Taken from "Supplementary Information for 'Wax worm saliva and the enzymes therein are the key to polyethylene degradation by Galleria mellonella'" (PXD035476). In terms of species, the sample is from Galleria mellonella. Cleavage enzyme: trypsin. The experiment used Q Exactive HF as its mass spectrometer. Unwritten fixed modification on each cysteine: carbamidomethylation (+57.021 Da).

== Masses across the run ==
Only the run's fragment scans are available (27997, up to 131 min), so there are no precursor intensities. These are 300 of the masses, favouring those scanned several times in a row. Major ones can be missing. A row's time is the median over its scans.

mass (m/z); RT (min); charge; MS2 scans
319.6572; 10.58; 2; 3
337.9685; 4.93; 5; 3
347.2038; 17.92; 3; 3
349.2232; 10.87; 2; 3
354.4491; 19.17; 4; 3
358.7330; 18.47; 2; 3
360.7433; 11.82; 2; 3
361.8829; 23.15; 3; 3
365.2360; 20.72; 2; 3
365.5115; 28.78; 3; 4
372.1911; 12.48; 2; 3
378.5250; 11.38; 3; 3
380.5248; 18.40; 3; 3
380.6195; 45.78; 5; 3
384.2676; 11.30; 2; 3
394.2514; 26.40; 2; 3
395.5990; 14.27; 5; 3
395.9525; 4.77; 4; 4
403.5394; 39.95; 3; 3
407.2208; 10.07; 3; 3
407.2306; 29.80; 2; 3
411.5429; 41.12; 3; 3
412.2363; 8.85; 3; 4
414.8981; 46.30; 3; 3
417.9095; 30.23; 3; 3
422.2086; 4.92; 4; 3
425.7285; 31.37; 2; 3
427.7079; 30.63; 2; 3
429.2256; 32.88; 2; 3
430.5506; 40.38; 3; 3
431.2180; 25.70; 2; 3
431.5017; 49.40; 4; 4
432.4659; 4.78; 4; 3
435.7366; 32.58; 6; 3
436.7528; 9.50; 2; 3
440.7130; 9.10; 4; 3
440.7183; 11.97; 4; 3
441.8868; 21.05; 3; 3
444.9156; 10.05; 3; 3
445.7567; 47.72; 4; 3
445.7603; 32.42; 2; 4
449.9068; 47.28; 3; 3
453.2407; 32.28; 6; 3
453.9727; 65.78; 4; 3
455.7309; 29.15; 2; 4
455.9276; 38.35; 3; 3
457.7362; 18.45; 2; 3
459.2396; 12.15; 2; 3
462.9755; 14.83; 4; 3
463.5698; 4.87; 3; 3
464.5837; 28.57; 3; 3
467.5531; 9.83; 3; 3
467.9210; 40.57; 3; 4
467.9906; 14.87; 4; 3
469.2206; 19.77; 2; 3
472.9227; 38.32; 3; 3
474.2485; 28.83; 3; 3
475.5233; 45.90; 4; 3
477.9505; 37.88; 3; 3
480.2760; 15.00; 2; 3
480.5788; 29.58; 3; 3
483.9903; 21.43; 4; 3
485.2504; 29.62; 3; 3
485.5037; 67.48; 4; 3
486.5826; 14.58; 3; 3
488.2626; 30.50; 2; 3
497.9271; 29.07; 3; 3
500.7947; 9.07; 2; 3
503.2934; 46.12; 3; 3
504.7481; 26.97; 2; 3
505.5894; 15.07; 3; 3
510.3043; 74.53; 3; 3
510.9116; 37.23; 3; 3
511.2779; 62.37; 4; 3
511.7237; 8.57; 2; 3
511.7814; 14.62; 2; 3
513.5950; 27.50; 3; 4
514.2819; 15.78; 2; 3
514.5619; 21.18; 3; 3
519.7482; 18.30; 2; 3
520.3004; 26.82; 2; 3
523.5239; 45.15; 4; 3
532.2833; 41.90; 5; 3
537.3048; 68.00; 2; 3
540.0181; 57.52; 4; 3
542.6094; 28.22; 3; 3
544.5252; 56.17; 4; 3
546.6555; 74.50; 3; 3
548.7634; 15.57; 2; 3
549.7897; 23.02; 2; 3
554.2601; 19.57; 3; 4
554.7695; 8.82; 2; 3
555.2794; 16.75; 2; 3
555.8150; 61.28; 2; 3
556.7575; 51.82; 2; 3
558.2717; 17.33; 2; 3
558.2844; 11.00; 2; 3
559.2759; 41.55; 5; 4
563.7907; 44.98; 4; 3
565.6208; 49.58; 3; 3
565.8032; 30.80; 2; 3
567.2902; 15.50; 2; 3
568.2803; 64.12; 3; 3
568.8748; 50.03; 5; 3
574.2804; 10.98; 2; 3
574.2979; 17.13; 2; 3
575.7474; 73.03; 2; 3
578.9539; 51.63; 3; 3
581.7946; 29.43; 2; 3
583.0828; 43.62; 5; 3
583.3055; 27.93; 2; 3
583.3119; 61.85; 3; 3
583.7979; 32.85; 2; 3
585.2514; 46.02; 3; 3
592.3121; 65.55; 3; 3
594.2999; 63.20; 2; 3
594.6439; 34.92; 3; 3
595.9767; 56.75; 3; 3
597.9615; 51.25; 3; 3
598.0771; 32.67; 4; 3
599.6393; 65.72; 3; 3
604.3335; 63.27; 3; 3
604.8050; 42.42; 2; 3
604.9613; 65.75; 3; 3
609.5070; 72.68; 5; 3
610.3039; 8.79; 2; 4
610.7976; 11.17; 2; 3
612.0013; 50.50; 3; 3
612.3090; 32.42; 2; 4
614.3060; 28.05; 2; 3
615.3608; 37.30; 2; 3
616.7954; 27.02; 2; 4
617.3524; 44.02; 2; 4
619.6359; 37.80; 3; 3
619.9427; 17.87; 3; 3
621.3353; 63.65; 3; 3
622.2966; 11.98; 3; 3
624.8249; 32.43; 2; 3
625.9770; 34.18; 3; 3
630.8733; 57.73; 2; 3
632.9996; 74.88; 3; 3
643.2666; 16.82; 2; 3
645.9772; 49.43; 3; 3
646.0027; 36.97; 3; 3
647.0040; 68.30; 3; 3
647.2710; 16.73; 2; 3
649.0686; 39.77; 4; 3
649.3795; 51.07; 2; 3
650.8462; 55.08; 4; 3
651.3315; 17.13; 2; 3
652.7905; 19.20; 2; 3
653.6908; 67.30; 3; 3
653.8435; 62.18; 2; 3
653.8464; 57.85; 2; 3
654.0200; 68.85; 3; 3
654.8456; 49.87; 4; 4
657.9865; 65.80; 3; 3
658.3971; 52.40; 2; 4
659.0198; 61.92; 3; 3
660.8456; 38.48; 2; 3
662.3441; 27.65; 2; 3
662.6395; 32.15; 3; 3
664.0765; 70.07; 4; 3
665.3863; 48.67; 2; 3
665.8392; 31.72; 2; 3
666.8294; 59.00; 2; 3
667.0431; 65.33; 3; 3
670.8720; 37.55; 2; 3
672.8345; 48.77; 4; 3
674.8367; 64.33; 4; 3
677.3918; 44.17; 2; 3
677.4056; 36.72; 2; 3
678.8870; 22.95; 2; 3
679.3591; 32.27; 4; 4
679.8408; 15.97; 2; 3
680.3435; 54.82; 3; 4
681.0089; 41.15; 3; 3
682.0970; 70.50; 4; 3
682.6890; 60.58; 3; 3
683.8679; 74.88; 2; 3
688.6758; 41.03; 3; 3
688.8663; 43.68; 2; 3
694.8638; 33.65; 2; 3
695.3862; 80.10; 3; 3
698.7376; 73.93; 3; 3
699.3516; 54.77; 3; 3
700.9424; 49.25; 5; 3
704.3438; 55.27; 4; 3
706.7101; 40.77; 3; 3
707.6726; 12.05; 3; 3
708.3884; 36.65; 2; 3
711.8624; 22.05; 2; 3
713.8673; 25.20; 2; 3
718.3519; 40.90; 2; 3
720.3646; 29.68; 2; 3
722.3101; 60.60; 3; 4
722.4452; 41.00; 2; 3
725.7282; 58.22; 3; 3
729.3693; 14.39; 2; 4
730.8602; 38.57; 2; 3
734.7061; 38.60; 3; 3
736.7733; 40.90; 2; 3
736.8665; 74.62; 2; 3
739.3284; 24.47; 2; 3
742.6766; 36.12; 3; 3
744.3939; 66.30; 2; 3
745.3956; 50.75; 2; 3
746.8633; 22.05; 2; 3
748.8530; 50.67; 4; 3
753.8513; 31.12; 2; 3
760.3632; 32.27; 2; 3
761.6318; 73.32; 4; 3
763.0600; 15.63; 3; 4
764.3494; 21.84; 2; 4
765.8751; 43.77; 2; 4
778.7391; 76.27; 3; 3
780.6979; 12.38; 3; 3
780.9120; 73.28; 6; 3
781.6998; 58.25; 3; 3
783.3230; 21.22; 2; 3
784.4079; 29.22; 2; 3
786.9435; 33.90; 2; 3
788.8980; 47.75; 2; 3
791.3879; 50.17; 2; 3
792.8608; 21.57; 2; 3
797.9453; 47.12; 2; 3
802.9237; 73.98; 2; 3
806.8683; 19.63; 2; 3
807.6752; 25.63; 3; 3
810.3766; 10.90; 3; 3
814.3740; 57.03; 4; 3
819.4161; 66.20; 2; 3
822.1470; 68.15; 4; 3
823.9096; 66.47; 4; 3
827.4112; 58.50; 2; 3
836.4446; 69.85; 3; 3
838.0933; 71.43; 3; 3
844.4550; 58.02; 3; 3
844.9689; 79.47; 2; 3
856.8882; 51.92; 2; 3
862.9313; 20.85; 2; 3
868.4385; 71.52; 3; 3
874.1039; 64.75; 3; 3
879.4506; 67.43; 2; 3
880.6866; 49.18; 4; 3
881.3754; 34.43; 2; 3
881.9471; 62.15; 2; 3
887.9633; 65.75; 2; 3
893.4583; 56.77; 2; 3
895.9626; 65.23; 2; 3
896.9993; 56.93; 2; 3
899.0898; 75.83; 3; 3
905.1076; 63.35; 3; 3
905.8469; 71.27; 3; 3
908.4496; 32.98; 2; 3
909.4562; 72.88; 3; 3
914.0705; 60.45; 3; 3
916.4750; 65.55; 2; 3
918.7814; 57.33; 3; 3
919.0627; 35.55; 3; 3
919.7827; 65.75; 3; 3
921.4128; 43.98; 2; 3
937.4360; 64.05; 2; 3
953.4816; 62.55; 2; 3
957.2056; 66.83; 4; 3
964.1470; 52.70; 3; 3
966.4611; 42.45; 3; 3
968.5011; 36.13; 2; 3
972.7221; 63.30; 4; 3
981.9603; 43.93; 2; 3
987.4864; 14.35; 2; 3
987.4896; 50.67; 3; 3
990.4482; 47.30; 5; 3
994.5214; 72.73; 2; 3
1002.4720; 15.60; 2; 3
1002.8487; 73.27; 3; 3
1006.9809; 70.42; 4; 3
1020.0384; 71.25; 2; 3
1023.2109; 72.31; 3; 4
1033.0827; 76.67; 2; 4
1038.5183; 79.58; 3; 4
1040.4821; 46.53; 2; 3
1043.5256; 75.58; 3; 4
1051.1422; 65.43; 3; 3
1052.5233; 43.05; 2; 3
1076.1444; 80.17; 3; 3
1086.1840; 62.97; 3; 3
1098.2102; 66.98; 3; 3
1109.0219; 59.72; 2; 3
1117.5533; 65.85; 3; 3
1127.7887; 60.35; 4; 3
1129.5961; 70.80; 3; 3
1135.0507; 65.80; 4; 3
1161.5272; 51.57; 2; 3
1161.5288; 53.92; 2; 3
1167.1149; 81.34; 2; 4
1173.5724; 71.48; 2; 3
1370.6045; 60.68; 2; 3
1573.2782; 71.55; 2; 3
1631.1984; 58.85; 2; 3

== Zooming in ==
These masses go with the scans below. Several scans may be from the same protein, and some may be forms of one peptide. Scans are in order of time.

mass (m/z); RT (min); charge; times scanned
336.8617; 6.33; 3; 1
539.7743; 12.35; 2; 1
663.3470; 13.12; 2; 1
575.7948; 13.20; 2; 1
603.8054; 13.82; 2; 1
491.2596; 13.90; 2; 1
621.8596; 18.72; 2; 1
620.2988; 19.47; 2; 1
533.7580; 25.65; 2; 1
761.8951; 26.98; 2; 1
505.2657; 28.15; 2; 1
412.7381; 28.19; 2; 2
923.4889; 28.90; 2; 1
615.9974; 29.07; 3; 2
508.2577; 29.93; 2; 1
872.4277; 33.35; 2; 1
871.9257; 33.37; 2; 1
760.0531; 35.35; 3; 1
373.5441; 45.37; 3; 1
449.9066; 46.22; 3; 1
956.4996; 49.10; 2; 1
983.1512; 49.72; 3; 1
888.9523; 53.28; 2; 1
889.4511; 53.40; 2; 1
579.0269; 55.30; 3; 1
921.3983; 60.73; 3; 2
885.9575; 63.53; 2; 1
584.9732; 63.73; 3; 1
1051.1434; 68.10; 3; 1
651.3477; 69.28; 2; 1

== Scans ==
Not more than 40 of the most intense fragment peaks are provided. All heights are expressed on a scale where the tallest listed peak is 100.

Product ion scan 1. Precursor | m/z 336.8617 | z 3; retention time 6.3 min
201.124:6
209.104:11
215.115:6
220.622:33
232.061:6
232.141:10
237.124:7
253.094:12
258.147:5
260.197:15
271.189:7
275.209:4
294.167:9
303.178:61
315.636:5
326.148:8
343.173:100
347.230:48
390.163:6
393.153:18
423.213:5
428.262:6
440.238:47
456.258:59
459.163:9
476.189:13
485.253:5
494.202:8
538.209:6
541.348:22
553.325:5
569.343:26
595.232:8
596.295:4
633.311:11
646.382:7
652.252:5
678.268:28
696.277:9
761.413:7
Assignment: RADLIHAGR (prob. 0.99)
From: Hemicentin-1-like (LOC113512043, A0A6J1WDH4)
Fragment matches: 343.173: b3, 303.178: y3, 456.258: b4, 440.238: y4, 220.622: y4²⁺, 569.343: b5, 541.348: a5, 209.104: internal HA, 232.141: y2, 326.148: b3-NH3, 428.262: a4, 215.115: y2-NH3, 423.213: y4-NH3, 553.325: y5

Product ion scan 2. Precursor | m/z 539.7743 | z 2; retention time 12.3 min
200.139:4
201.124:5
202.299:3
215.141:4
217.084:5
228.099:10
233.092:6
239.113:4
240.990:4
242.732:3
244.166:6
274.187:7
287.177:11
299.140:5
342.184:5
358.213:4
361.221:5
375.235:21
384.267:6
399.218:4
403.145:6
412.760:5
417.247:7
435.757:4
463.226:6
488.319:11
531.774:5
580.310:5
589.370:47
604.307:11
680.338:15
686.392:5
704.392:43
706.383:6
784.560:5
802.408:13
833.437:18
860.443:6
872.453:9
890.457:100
Assignment: STGEDTLTVR (prob. 0.99)
From: Hemicentin-1-like (LOC113512044, A0A6J1WK37)
Fragment matches: 890.457: y8, 589.370: y5, 704.392: y6, 375.235: y3, 833.437: y7, 488.319: y4, 228.099: b3-H2O, 872.453: y8-H2O, 274.187: y2, 403.145: internal TGED, 201.124: internal TV, 217.084: internal DT, 358.213: y3-NH3, 215.141: internal TL

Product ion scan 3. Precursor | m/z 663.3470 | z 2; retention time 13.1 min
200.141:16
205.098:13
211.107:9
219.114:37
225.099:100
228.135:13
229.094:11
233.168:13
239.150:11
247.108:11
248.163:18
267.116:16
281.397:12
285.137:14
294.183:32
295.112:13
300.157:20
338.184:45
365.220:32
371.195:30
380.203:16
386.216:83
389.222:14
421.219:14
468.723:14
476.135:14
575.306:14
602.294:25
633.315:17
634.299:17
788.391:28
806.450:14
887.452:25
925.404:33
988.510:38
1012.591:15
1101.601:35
Assignment: SHLTVSVTDPNR (prob. 0.99)
From: Hemicentin-1-like (LOC113512043, A0A6J1WDH4)
Fragment matches: 225.099: b2, 386.216: y3, 338.184: b3, 988.510: y9, 1101.601: y10, 788.391: y7, 602.294: y5, 887.452: y8, 421.219: b4-H2O

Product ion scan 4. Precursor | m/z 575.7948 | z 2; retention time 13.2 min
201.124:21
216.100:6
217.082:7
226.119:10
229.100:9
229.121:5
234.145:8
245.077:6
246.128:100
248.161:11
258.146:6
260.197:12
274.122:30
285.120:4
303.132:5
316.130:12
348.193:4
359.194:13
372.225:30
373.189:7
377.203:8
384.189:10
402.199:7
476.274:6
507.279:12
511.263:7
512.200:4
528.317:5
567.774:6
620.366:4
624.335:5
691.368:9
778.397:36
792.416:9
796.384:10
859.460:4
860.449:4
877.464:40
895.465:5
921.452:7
Assignment: CLVSNTVETK (prob. 0.99)
From: Hemicentin-1-like (LOC113512044, A0A6J1WK37)
Fragment matches: 246.128: a2, 877.464: y8, 778.397: y7, 274.122: b2, 201.124: internal TV, 359.194: y3-H2O, 248.161: y2, 691.368: y6, 377.203: y3, 373.189: b3, 402.199: internal VSNT, 476.274: y4, 216.100: internal NT, 229.121: internal VE, 303.132: internal SNT, 859.460: y8-H2O, 285.120: internal SNT-H2O

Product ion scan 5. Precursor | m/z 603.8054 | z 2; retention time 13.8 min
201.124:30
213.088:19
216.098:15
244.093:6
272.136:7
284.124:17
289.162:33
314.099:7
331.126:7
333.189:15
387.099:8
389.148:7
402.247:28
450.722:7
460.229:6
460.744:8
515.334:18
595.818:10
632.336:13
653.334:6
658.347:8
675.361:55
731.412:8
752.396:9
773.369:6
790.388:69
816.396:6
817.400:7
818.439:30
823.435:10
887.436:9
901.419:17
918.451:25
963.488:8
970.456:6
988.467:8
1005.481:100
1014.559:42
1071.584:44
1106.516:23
Assignment: VTSQDCLINR isolated at M+1 (prob. 0.99)
From: Hemicentin-1-like (LOC113512043, A0A6J1WDH4)
Fragment matches: 1005.481: y8, 790.388: y6, 675.361: y5, 289.162: y2, 201.124: b2, 402.247: y3, 918.451: y7, 515.334: y4, 901.419: y7-NH3, 216.098: internal SQ, 331.126: internal SQD, 450.722: y7-H2O²⁺, 389.148: internal DCL, 272.136: y2-NH3, 773.369: y6-NH3, 244.093: internal QD

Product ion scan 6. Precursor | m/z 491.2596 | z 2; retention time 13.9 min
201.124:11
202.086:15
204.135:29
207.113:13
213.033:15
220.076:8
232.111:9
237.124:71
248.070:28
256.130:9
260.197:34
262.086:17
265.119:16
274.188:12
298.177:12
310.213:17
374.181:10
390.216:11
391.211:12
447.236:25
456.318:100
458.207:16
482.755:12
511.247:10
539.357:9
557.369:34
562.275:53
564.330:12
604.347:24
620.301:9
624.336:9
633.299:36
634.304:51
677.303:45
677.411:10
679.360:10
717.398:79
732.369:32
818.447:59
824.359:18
Assignment: YTCTPVLK (prob. 0.99)
From: Hemicentin-1-like (LOC113512043, A0A6J1WDH4)
Fragment matches: 456.318: y4, 717.398: y6, 237.124: a2, 818.447: y7, 557.369: y5, 260.197: y2, 310.213: internal PVL, 458.207: internal CTPV, 265.119: b2, 298.177: internal TPV, 539.357: y5-H2O

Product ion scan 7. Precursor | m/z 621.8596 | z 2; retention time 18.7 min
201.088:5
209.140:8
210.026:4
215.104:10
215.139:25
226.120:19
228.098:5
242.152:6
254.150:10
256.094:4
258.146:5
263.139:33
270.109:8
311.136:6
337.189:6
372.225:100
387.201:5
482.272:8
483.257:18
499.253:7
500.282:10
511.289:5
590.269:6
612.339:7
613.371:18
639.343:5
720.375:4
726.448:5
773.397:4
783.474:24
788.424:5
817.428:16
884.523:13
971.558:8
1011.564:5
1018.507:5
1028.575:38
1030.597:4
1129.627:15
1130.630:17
Assignment: ITGSTGILQPQK (prob. 0.99)
From: Hemicentin-1-like (LOC113512044, A0A6J1WK37)
Fragment matches: 372.225: y3, 1028.575: y10, 215.139: b2, 783.474: y7, 226.120: internal QP, 483.257: y4-NH3, 613.371: y5, 1130.630: y11 iso1, 1129.627: y11, 884.523: y8, 254.150: b3-H2O, 500.282: y4, 482.272: y4-H2O, 971.558: y9, 499.253: b6-H2O, 612.339: b7-H2O, 242.152: internal LQ, 258.146: y2-NH3, 726.448: y6

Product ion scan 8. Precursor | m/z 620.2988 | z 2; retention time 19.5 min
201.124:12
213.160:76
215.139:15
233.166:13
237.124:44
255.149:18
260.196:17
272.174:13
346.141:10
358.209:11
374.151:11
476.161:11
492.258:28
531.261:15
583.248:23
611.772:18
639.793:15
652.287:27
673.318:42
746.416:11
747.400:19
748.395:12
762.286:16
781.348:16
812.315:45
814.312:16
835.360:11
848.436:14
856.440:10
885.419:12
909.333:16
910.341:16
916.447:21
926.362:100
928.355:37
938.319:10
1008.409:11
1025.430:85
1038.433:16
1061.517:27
Assignment: VLVNCCGPYR isolated at M+2 (prob. 0.99)
From: Saccharopine dehydrogenase-like oxidoreductase (LOC113515339, A0ABM3MSU2)
Fragment matches: 926.362: y7, 1025.430: y8, 213.160: b2, 812.315: y6, 492.258: y4, 652.287: y5, 910.341: y7-NH3 iso1, 909.333: y7-NH3, 1008.409: y8-NH3, 374.151: internal VNC

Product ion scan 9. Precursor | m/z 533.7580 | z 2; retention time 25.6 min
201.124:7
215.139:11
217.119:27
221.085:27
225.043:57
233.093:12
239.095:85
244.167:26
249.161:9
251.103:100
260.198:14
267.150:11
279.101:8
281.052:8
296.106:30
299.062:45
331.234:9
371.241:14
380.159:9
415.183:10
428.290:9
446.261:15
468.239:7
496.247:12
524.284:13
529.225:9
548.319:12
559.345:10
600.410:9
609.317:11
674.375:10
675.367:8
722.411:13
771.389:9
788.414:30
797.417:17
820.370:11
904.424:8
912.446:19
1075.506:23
Assignment: DYNDIDAIK (prob. 0.99)
From: Hemicentin-1-like (LOC113512044, A0A6J1WK37)
Fragment matches: 251.103: a2, 788.414: y7, 446.261: y4, 260.198: y2, 559.345: y5, 674.375: y6, 415.183: internal DIDA, 331.234: y3, 771.389: y7-NH3, 279.101: b2

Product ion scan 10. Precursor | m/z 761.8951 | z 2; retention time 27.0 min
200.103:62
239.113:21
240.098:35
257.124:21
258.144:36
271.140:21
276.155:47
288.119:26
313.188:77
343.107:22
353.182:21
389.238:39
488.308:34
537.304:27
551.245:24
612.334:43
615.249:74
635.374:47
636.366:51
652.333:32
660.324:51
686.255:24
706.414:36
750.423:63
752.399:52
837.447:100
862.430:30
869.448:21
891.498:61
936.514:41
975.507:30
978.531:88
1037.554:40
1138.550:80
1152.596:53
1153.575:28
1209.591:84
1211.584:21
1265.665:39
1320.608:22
Assignment: IAQACSGQAFVIEK isolated at M+1 (prob. 0.99)
From: Hemicentin-1-like (LOC113512043, A0A6J1WDH4)
Fragment matches: 978.531: y9, 1209.591: y11, 1138.550: y10, 313.188: b3, 200.103: internal AQ, 891.498: y8, 752.399: precursor-H2O²⁺, 660.324: y12-H2O²⁺, 635.374: y5, 276.155: y2, 389.238: y3, 706.414: y6, 258.144: y2-H2O, 488.308: y4, 1320.608: y12-NH3, 257.124: internal GQA, 271.140: internal AQA

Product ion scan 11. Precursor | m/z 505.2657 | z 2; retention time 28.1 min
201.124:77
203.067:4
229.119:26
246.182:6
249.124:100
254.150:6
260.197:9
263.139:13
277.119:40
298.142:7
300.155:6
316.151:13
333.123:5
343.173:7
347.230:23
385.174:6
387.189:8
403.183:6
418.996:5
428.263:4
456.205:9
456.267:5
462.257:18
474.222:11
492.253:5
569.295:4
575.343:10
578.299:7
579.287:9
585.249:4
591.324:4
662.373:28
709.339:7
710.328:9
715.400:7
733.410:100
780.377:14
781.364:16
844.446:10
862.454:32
Assignment: FEASLDSIK (prob. 0.99)
From: Hemicentin-1-like (LOC113512043, A0A6J1WDH4)
Fragment matches: 249.124: a2, 733.410: y7, 201.124: internal SL, 277.119: b2, 862.454: y8, 662.373: y6, 229.119: internal LD, 347.230: y3, 462.257: y4, 316.151: internal SLD, 575.343: y5, 844.446: y8-H2O, 260.197: y2, 387.189: internal ASLD, 715.400: y7-H2O, 298.142: internal SLD-H2O, 403.183: internal SLDS, 203.067: internal DS

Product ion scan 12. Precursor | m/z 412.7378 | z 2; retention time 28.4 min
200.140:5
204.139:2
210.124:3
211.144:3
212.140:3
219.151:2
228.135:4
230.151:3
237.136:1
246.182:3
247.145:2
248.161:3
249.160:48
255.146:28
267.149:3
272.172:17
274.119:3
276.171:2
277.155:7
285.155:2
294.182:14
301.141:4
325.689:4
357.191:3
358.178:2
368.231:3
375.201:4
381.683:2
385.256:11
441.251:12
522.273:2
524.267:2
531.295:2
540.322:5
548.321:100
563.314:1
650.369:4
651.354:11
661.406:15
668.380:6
Assignment: GVQVFFK (prob. 0.99)
From: Hemicentin-1-like (LOC113512043, A0A6J1WDH4)
Fragment matches: 294.182: y2, 441.251: y3, 651.354: y5-NH3, 277.155: y2-NH3, 668.380: y5, 540.322: y4, 267.149: b3-H2O, 285.155: b3, 276.171: y2-H2O, 531.295: b5

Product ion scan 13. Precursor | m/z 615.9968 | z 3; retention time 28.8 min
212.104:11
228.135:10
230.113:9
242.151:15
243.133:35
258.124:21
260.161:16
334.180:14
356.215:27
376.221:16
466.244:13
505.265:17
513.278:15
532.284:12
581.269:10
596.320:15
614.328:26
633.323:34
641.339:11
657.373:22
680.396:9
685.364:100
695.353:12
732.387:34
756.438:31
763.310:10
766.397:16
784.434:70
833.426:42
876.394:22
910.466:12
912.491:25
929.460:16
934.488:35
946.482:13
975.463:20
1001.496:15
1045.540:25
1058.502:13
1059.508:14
Assignment: DRLQTAVQTTVQETQK (prob. 0.75)
Fragment matches: 685.364: b6, 784.434: b7, 934.488: y8, 732.387: y6, 633.323: y5, 756.438: a7, 614.328: b5, 912.491: b8, 657.373: a6, 505.265: y4, 376.221: y3, 513.278: b4, 596.320: b5-H2O, 242.151: internal LQ, 334.180: b6-H2O²⁺, 212.104: internal QT-H2O, 228.135: internal VQ, 230.113: internal QT

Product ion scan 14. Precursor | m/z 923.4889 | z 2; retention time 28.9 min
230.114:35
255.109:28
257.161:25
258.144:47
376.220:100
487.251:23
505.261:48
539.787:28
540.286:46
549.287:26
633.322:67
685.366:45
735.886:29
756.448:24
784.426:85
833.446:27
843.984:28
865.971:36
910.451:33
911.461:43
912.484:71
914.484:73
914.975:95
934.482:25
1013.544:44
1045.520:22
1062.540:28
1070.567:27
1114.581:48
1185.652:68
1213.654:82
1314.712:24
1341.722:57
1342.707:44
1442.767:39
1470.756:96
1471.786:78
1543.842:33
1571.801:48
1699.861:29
Assignment: DRLQTAVQTTVQETQK (prob. 0.75)
Fragment matches: 376.220: y3, 1470.756: b13, 914.975: precursor-NH3²⁺, 784.426: b7, 1213.654: b11, 914.484: precursor-H2O²⁺, 912.484: b8, 1185.652: a11, 633.322: y5, 1341.722: b12, 1571.801: b14, 1114.581: b10, 505.261: y4, 258.144: y2-NH3, 685.366: b6, 1013.544: b9, 1442.767: a13, 865.971: y15²⁺, 230.114: internal QT, 1699.861: b15, 735.886: b13²⁺, 255.109: b2-NH3, 1062.540: y9, 833.446: y7, 549.287: b10-NH3²⁺, 934.482: y8, 257.161: y2-H2O, 487.251: y4-H2O, 1045.520: y9-NH3

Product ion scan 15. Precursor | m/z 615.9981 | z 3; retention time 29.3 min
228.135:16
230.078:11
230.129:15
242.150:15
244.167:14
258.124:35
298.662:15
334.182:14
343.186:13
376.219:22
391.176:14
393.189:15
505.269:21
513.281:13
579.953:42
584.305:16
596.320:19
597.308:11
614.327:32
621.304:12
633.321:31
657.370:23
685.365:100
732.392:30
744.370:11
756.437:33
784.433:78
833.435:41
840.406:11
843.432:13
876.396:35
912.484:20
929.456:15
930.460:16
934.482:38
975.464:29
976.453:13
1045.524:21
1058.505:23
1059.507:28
Assignment: DRLQTAVQTTVQETQK (prob. 0.75)
Fragment matches: 685.365: b6, 784.433: b7, 833.435: y7, 934.482: y8, 756.437: a7, 614.327: b5, 633.321: y5, 732.392: y6, 657.370: a6, 376.219: y3, 505.269: y4, 1045.524: y9-NH3, 912.484: b8, 596.320: b5-H2O, 228.135: internal VQ, 242.150: internal LQ, 298.662: b5-H2O²⁺, 334.182: b6-H2O²⁺, 513.281: b4, 343.186: b6²⁺, 597.308: b5-NH3

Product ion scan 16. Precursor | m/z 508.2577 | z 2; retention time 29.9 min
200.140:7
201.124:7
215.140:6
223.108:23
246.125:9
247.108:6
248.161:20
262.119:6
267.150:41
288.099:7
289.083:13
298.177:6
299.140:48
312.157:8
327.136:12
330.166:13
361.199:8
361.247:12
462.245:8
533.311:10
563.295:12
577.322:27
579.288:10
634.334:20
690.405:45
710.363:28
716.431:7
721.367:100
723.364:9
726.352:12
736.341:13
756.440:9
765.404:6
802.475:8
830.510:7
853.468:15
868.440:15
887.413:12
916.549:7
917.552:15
Assignment: FFSGGMITR (prob. 0.99)
From: Saccharopine dehydrogenase-like oxidoreductase (LOC113515339, A0ABM3MSU2)
Fragment matches: 721.367: y7, 267.150: a2, 577.322: y5, 634.334: y6, 868.440: y8

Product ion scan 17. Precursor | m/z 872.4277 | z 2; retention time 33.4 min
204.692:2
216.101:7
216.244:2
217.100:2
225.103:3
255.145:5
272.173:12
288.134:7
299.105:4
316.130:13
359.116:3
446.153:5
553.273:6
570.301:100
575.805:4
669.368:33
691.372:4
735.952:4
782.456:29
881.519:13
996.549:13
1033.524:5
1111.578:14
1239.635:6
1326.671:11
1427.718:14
Assignment: WETSQDDVIVPSNPR isolated at M+1 (prob. 0.99)
From: Hemicentin-1-like (LOC113512044, A0A6J1WK37)
Fragment matches: 570.301: y5, 669.368: y6, 782.456: y7, 1111.578: y10, 1427.718: y13, 316.130: b2, 881.519: y8, 996.549: y9, 272.173: y2, 1326.671: y12, 288.134: a2, 553.273: y5-NH3, 1239.635: y11, 446.153: internal SQDD, 255.145: y2-NH3

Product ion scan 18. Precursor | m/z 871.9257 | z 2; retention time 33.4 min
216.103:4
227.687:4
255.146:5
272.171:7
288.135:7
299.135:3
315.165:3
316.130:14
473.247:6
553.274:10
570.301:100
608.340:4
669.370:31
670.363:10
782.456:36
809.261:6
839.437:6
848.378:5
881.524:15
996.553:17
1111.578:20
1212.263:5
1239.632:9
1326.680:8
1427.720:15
Assignment: WETSQDDVIVPSNPR (prob. 0.99)
From: Hemicentin-1-like (LOC113512044, A0A6J1WK37)
Fragment matches: 570.301: y5, 782.456: y7, 669.370: y6, 1111.578: y10, 996.553: y9, 881.524: y8, 1427.720: y13, 316.130: b2, 553.274: y5-NH3, 1239.632: y11, 1326.680: y12, 272.171: y2, 288.135: a2, 473.247: y4, 255.146: y2-NH3, 299.135: internal PSN

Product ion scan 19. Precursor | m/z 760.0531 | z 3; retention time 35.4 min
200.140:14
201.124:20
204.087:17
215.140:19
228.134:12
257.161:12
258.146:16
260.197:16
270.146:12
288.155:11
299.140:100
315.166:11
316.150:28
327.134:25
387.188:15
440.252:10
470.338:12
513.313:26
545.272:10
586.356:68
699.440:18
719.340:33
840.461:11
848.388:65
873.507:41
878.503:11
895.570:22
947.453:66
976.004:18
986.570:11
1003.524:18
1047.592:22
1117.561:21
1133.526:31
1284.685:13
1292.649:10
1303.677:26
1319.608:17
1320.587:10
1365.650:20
Assignment: YYTTSNLQCHNPVLPTIQK isolated at M+1 (prob. 0.60)
From: Hemicentin-1-like (LOC113512043, A0A6J1WDH4), if the peptide is right
Fragment matches: 299.140: a2, 586.356: y5, 327.134: b2, 976.004: y17²⁺, 699.440: y6, 258.146: y2-NH3, 257.161: y2-H2O, 315.166: internal SNL, 440.252: internal PTIQ

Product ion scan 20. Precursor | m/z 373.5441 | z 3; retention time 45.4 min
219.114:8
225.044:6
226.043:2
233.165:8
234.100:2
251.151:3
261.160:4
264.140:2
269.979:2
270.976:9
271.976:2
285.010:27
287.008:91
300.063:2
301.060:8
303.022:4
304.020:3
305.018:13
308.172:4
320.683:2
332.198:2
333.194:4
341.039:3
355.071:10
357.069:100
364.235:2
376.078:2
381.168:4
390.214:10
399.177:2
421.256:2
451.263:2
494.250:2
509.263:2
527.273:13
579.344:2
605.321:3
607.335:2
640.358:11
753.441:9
Assignment: FAFLLHGWK (prob. 0.99)
From: Cysteine--tRNA ligase, cytoplasmic (LOC113521662, A0A6J1X191)
Fragment matches: 527.273: y4, 640.358: y5, 390.214: y3, 753.441: y6, 219.114: b2, 333.194: y2, 264.140: y4²⁺, 509.263: y4-H2O, 320.683: y5²⁺

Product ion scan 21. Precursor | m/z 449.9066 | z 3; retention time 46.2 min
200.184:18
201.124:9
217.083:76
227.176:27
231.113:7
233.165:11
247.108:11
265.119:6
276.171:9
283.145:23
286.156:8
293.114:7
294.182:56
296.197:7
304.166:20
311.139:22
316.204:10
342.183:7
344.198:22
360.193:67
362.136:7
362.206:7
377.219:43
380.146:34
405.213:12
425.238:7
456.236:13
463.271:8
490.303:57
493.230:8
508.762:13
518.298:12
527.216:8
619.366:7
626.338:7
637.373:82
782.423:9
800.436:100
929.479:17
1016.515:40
Assignment: unidentified

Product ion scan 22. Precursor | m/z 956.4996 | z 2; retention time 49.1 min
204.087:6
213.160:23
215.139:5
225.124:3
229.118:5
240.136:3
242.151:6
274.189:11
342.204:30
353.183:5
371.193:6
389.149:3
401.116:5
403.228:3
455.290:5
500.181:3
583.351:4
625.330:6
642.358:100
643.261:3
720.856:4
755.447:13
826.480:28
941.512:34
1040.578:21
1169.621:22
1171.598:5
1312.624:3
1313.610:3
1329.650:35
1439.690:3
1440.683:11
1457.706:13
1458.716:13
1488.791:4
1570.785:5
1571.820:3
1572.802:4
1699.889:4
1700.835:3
Assignment: LVELQCEVDAIPAAEVR (prob. 0.99)
From: Hemicentin-1-like (LOC113512044, A0A6J1WK37)
Fragment matches: 642.358: y6, 1329.650: y12, 941.512: y9, 342.204: b3, 826.480: y8, 213.160: b2, 1169.621: y11, 1040.578: y10, 1458.716: y13 iso1, 1457.706: y13, 755.447: y7, 274.189: y2, 1440.683: y13-NH3, 371.193: internal ELQ, 625.330: y6-NH3, 242.151: internal LQ, 455.290: b4, 353.183: internal ELQ-H2O, 229.118: internal VE, 1570.785: y14, 583.351: b5, 240.136: internal PAA, 389.149: internal CEV, 403.228: y3, 1312.624: y12-NH3, 1439.690: y13-H2O

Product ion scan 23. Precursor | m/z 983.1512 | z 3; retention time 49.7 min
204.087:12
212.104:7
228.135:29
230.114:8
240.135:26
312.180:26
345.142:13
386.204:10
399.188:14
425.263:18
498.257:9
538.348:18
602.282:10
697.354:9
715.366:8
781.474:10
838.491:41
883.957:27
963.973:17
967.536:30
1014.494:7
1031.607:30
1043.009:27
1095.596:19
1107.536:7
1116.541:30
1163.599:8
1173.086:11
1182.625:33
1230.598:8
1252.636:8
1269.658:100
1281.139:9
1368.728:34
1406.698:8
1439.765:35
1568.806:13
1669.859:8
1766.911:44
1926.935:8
Assignment: unassigned
Part of the spectrum fits: ASVQTDIFGTCPTEAVSSQEGGSVLLHR (3+), giving 312.180: y2, 386.204: b4, 425.263: y3, 538.348: y4, 602.282: b6, 715.366: b7, 781.474: y7, 838.491: y8, 967.536: y9, 1095.596: y10, 1182.625: y11, 1269.658: y12, 1368.728: y13, 1439.765: y14, 1568.806: y15, 1669.859: y16, 1766.911: y17, 1926.935: y18

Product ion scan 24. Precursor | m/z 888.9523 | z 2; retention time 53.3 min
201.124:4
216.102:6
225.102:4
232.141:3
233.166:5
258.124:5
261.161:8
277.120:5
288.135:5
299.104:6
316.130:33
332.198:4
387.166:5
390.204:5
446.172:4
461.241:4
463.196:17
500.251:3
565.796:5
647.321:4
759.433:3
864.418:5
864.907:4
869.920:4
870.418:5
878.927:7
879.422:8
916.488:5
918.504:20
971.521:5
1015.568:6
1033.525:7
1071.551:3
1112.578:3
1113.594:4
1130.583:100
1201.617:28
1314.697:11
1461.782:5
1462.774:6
Assignment: WEFLAPDSTNTVLQR (prob. 0.90)
From: Hemicentin-1-like (LOC113512044, A0A6J1WK37)
Fragment matches: 1130.583: y10, 316.130: b2, 1201.617: y11, 918.504: y8, 463.196: b3, 1314.697: y12, 261.161: internal FL, 1033.525: y9, 1462.774: y13 iso1, 277.120: internal EF, 390.204: internal EFL, 288.135: a2, 565.796: y10²⁺, 1461.782: y13, 233.166: internal FL-CO, 461.241: internal EFLA, 647.321: b5, 201.124: internal TV, 332.198: internal FLA, 1112.578: y10-H2O

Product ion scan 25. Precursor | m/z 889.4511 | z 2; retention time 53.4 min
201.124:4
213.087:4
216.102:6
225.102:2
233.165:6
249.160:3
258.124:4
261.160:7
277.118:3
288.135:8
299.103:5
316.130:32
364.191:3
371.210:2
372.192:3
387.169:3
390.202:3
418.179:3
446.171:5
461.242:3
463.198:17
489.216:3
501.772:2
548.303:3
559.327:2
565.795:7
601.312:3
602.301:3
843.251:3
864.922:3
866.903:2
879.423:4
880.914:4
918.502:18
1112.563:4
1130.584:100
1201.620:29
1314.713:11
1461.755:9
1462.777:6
Assignment: WEFLAPDSTNTVLQR isolated at M+1 (prob. 0.90)
From: Hemicentin-1-like (LOC113512044, A0A6J1WK37)
Fragment matches: 1130.584: y10, 316.130: b2, 1201.620: y11, 918.502: y8, 463.198: b3, 1314.713: y12, 288.135: a2, 565.795: y10²⁺, 261.160: internal FL, 233.165: internal FL-CO, 1112.563: y10-H2O, 213.087: internal PD, 201.124: internal TV, 390.202: internal EFL, 277.118: internal EF, 372.192: internal EFL-H2O, 461.242: internal EFLA, 601.312: y11²⁺

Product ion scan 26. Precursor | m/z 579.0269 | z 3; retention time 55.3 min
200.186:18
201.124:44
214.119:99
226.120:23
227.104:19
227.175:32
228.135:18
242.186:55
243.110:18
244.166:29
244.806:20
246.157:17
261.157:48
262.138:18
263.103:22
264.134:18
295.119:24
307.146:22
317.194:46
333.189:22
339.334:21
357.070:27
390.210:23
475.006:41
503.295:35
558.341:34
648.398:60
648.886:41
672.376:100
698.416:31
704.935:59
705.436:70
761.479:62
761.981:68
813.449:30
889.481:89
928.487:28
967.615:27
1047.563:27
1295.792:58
Assignment: NVIITNLIRPLLNNK (prob. 0.90)
From: Hemicentin-1-like (LOC113512043, A0A6J1WDH4)
Fragment matches: 214.119: b2, 705.436: y12²⁺ iso1, 761.981: y13²⁺ iso1, 761.479: y13²⁺, 648.398: y11²⁺, 704.935: y12²⁺, 1295.792: y11, 261.157: y2, 698.416: y6, 967.615: y8

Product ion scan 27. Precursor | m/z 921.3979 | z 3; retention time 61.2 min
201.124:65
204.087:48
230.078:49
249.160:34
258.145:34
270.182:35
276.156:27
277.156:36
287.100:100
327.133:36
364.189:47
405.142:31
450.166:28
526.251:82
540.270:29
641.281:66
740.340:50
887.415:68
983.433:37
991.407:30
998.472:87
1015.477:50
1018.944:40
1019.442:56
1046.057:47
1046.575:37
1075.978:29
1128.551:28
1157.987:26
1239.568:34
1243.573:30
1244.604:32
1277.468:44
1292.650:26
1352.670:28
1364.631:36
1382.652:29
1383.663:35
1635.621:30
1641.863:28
Assignment: no reliable match

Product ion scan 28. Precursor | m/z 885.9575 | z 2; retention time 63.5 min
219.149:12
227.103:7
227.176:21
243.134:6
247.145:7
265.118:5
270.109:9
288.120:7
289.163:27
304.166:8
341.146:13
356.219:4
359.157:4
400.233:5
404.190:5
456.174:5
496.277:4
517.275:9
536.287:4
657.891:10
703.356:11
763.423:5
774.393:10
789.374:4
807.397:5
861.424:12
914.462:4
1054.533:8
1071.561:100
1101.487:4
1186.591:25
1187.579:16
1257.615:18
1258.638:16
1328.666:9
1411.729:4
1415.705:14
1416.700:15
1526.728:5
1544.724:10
Assignment: LIESAADPLSAWLDNR (prob. 0.99)
From: Cysteine--tRNA ligase, cytoplasmic (LOC113521662, A0A6J1X191)
Fragment matches: 1071.561: y9, 289.163: y2, 1186.591: y10, 227.176: b2, 1257.615: y11, 1416.700: y13 iso1, 1415.705: y13, 861.424: y7, 703.356: y5, 774.393: y6, 1544.724: y14, 517.275: y4, 270.109: internal ESA-H2O, 1328.666: y12, 1054.533: y9-NH3, 288.120: internal ESA, 243.134: internal IE, 1526.728: y14-H2O, 404.190: y3, 359.157: internal ESAA, 536.287: y9²⁺, 496.277: b5-H2O, 356.219: b3

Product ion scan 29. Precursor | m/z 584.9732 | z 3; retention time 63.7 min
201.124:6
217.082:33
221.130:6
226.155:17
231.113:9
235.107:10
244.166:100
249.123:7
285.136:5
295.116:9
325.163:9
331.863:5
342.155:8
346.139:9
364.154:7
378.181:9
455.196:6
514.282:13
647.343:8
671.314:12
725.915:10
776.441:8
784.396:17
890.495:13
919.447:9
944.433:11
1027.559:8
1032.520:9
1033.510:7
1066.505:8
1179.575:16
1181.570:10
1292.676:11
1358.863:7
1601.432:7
Assignment: TDFTFIHGFSELIPK isolated at M+1 (prob. 0.99)
From: Hemicentin-1-like (LOC113512043, A0A6J1WDH4)
Fragment matches: 244.166: y2, 217.082: b2, 226.155: y2-H2O, 890.495: y8, 514.282: y9²⁺, 235.107: internal FS, 231.113: internal FT-H2O, 919.447: b8, 346.139: b3-H2O, 1027.559: y9, 342.155: internal HGF, 1066.505: b9, 364.154: b3, 249.123: internal FT, 221.130: internal FT-CO

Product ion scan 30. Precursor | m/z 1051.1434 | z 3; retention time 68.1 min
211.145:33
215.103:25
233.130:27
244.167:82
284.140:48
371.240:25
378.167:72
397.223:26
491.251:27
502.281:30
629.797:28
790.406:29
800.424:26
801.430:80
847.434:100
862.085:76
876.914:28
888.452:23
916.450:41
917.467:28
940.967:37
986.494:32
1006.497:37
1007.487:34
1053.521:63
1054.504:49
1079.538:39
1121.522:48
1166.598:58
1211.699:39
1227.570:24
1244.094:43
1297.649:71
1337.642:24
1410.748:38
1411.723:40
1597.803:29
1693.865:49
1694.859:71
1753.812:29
Assignment: no confident match

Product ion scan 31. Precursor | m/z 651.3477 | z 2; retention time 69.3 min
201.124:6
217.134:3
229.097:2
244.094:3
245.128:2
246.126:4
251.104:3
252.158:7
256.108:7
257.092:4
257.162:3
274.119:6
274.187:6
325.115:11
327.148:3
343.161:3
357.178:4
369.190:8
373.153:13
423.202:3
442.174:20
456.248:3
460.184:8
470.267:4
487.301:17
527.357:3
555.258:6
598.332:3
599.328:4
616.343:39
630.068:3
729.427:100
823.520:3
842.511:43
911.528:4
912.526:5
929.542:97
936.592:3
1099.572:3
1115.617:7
Assignment: DAWSIIENVVR (prob. 0.99)
From: Hemicentin-1-like (LOC113512043, A0A6J1WDH4)
Fragment matches: 729.427: y6, 929.542: y8, 842.511: y7, 616.343: y5, 442.174: b4-H2O, 487.301: y4, 373.153: b3, 460.184: b4, 256.108: internal WS-H2O, 1115.617: y9, 201.124: internal SI, 274.119: internal WS, 274.187: y2, 555.258: b5-H2O, 912.526: y8-NH3, 246.126: internal WS-CO, 357.178: internal IEN, 911.528: y8-H2O, 257.162: y2-NH3, 456.248: internal IENV, 343.161: internal ENV, 244.094: internal EN, 598.332: y5-H2O

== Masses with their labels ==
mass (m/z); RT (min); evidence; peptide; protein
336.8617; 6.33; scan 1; RADLIHAGR; Hemicentin-1-like (A0A6J1WDH4)
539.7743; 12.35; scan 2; STGEDTLTVR; Hemicentin-1-like (A0A6J1WK37)
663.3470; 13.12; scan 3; SHLTVSVTDPNR; Hemicentin-1-like (A0A6J1WDH4)
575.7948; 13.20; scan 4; CLVSNTVETK; Hemicentin-1-like (A0A6J1WK37)
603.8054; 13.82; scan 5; VTSQDCLINR isolated at M+1; Hemicentin-1-like (A0A6J1WDH4)
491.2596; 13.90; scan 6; YTCTPVLK; Hemicentin-1-like (A0A6J1WDH4)
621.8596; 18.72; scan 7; ITGSTGILQPQK; Hemicentin-1-like (A0A6J1WK37)
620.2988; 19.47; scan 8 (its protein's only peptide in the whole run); VLVNCCGPYR isolated at M+2; Saccharopine dehydrogenase-like oxidoreductase (A0ABM3MSU2) (rests on one peptide)
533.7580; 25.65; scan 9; DYNDIDAIK; Hemicentin-1-like (A0A6J1WK37)
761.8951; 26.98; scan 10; IAQACSGQAFVIEK isolated at M+1; Hemicentin-1-like (A0A6J1WDH4)
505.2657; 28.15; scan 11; FEASLDSIK; Hemicentin-1-like (A0A6J1WDH4)
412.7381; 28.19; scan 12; GVQVFFK; Hemicentin-1-like (A0A6J1WDH4)
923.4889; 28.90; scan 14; DRLQTAVQTTVQETQK (uncertain); -
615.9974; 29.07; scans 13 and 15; DRLQTAVQTTVQETQK (uncertain); -
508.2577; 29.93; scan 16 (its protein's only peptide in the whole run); FFSGGMITR; Saccharopine dehydrogenase-like oxidoreductase (A0ABM3MSU2) (rests on one peptide)
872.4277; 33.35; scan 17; WETSQDDVIVPSNPR isolated at M+1; Hemicentin-1-like (A0A6J1WK37)
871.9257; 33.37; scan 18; WETSQDDVIVPSNPR; Hemicentin-1-like (A0A6J1WK37)
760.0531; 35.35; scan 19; YYTTSNLQCHNPVLPTIQK isolated at M+1 (uncertain); Hemicentin-1-like (A0A6J1WDH4), if the peptide is right
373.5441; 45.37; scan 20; FAFLLHGWK; Cysteine--tRNA ligase, cytoplasmic (A0A6J1X191)
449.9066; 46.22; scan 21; not assigned; -
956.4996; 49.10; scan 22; LVELQCEVDAIPAAEVR; Hemicentin-1-like (A0A6J1WK37)
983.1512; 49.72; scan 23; not assigned; -
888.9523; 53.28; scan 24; WEFLAPDSTNTVLQR; Hemicentin-1-like (A0A6J1WK37)
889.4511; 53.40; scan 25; WEFLAPDSTNTVLQR isolated at M+1; Hemicentin-1-like (A0A6J1WK37)
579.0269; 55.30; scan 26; NVIITNLIRPLLNNK; Hemicentin-1-like (A0A6J1WDH4)
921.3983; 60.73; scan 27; not assigned; -
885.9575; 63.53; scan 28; LIESAADPLSAWLDNR; Cysteine--tRNA ligase, cytoplasmic (A0A6J1X191)
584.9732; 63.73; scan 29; TDFTFIHGFSELIPK isolated at M+1; Hemicentin-1-like (A0A6J1WDH4)
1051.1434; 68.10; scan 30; not assigned; -
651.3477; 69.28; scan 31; DAWSIIENVVR; Hemicentin-1-like (A0A6J1WDH4)

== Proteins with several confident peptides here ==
- Scans 1, 3, 5, 6, 10, 11, 12, 26, 29 and 31: 10 peptides of Hemicentin-1-like (LOC113512043, A0A6J1WDH4). These scans cover residues 89-97, 171-191, 296-310, 325-336, 584-591, 603-617, 671-679, 955-964 and 1174-1184 of its 1283 residues. Scan 19 may belong here too.
- Scans 2, 4, 7, 9, 17, 18, 22, 24 and 25: 7 peptides of Hemicentin-1-like (LOC113512044, A0A6J1WK37). These scans cover residues 125-133, 380-391, 567-576, 688-697, 701-732 and 810-824 of its 864 residues.
- Scans 8 and 16: 2 peptides of Saccharopine dehydrogenase-like oxidoreductase (LOC113515339, A0ABM3MSU2). These scans cover residues 85-94 and 310-318 of its 422 residues.
- Scans 20 and 28: 2 peptides of Cysteine--tRNA ligase, cytoplasmic (LOC113521662, A0A6J1X191). These scans cover residues 177-192 and 419-427 of its 725 residues.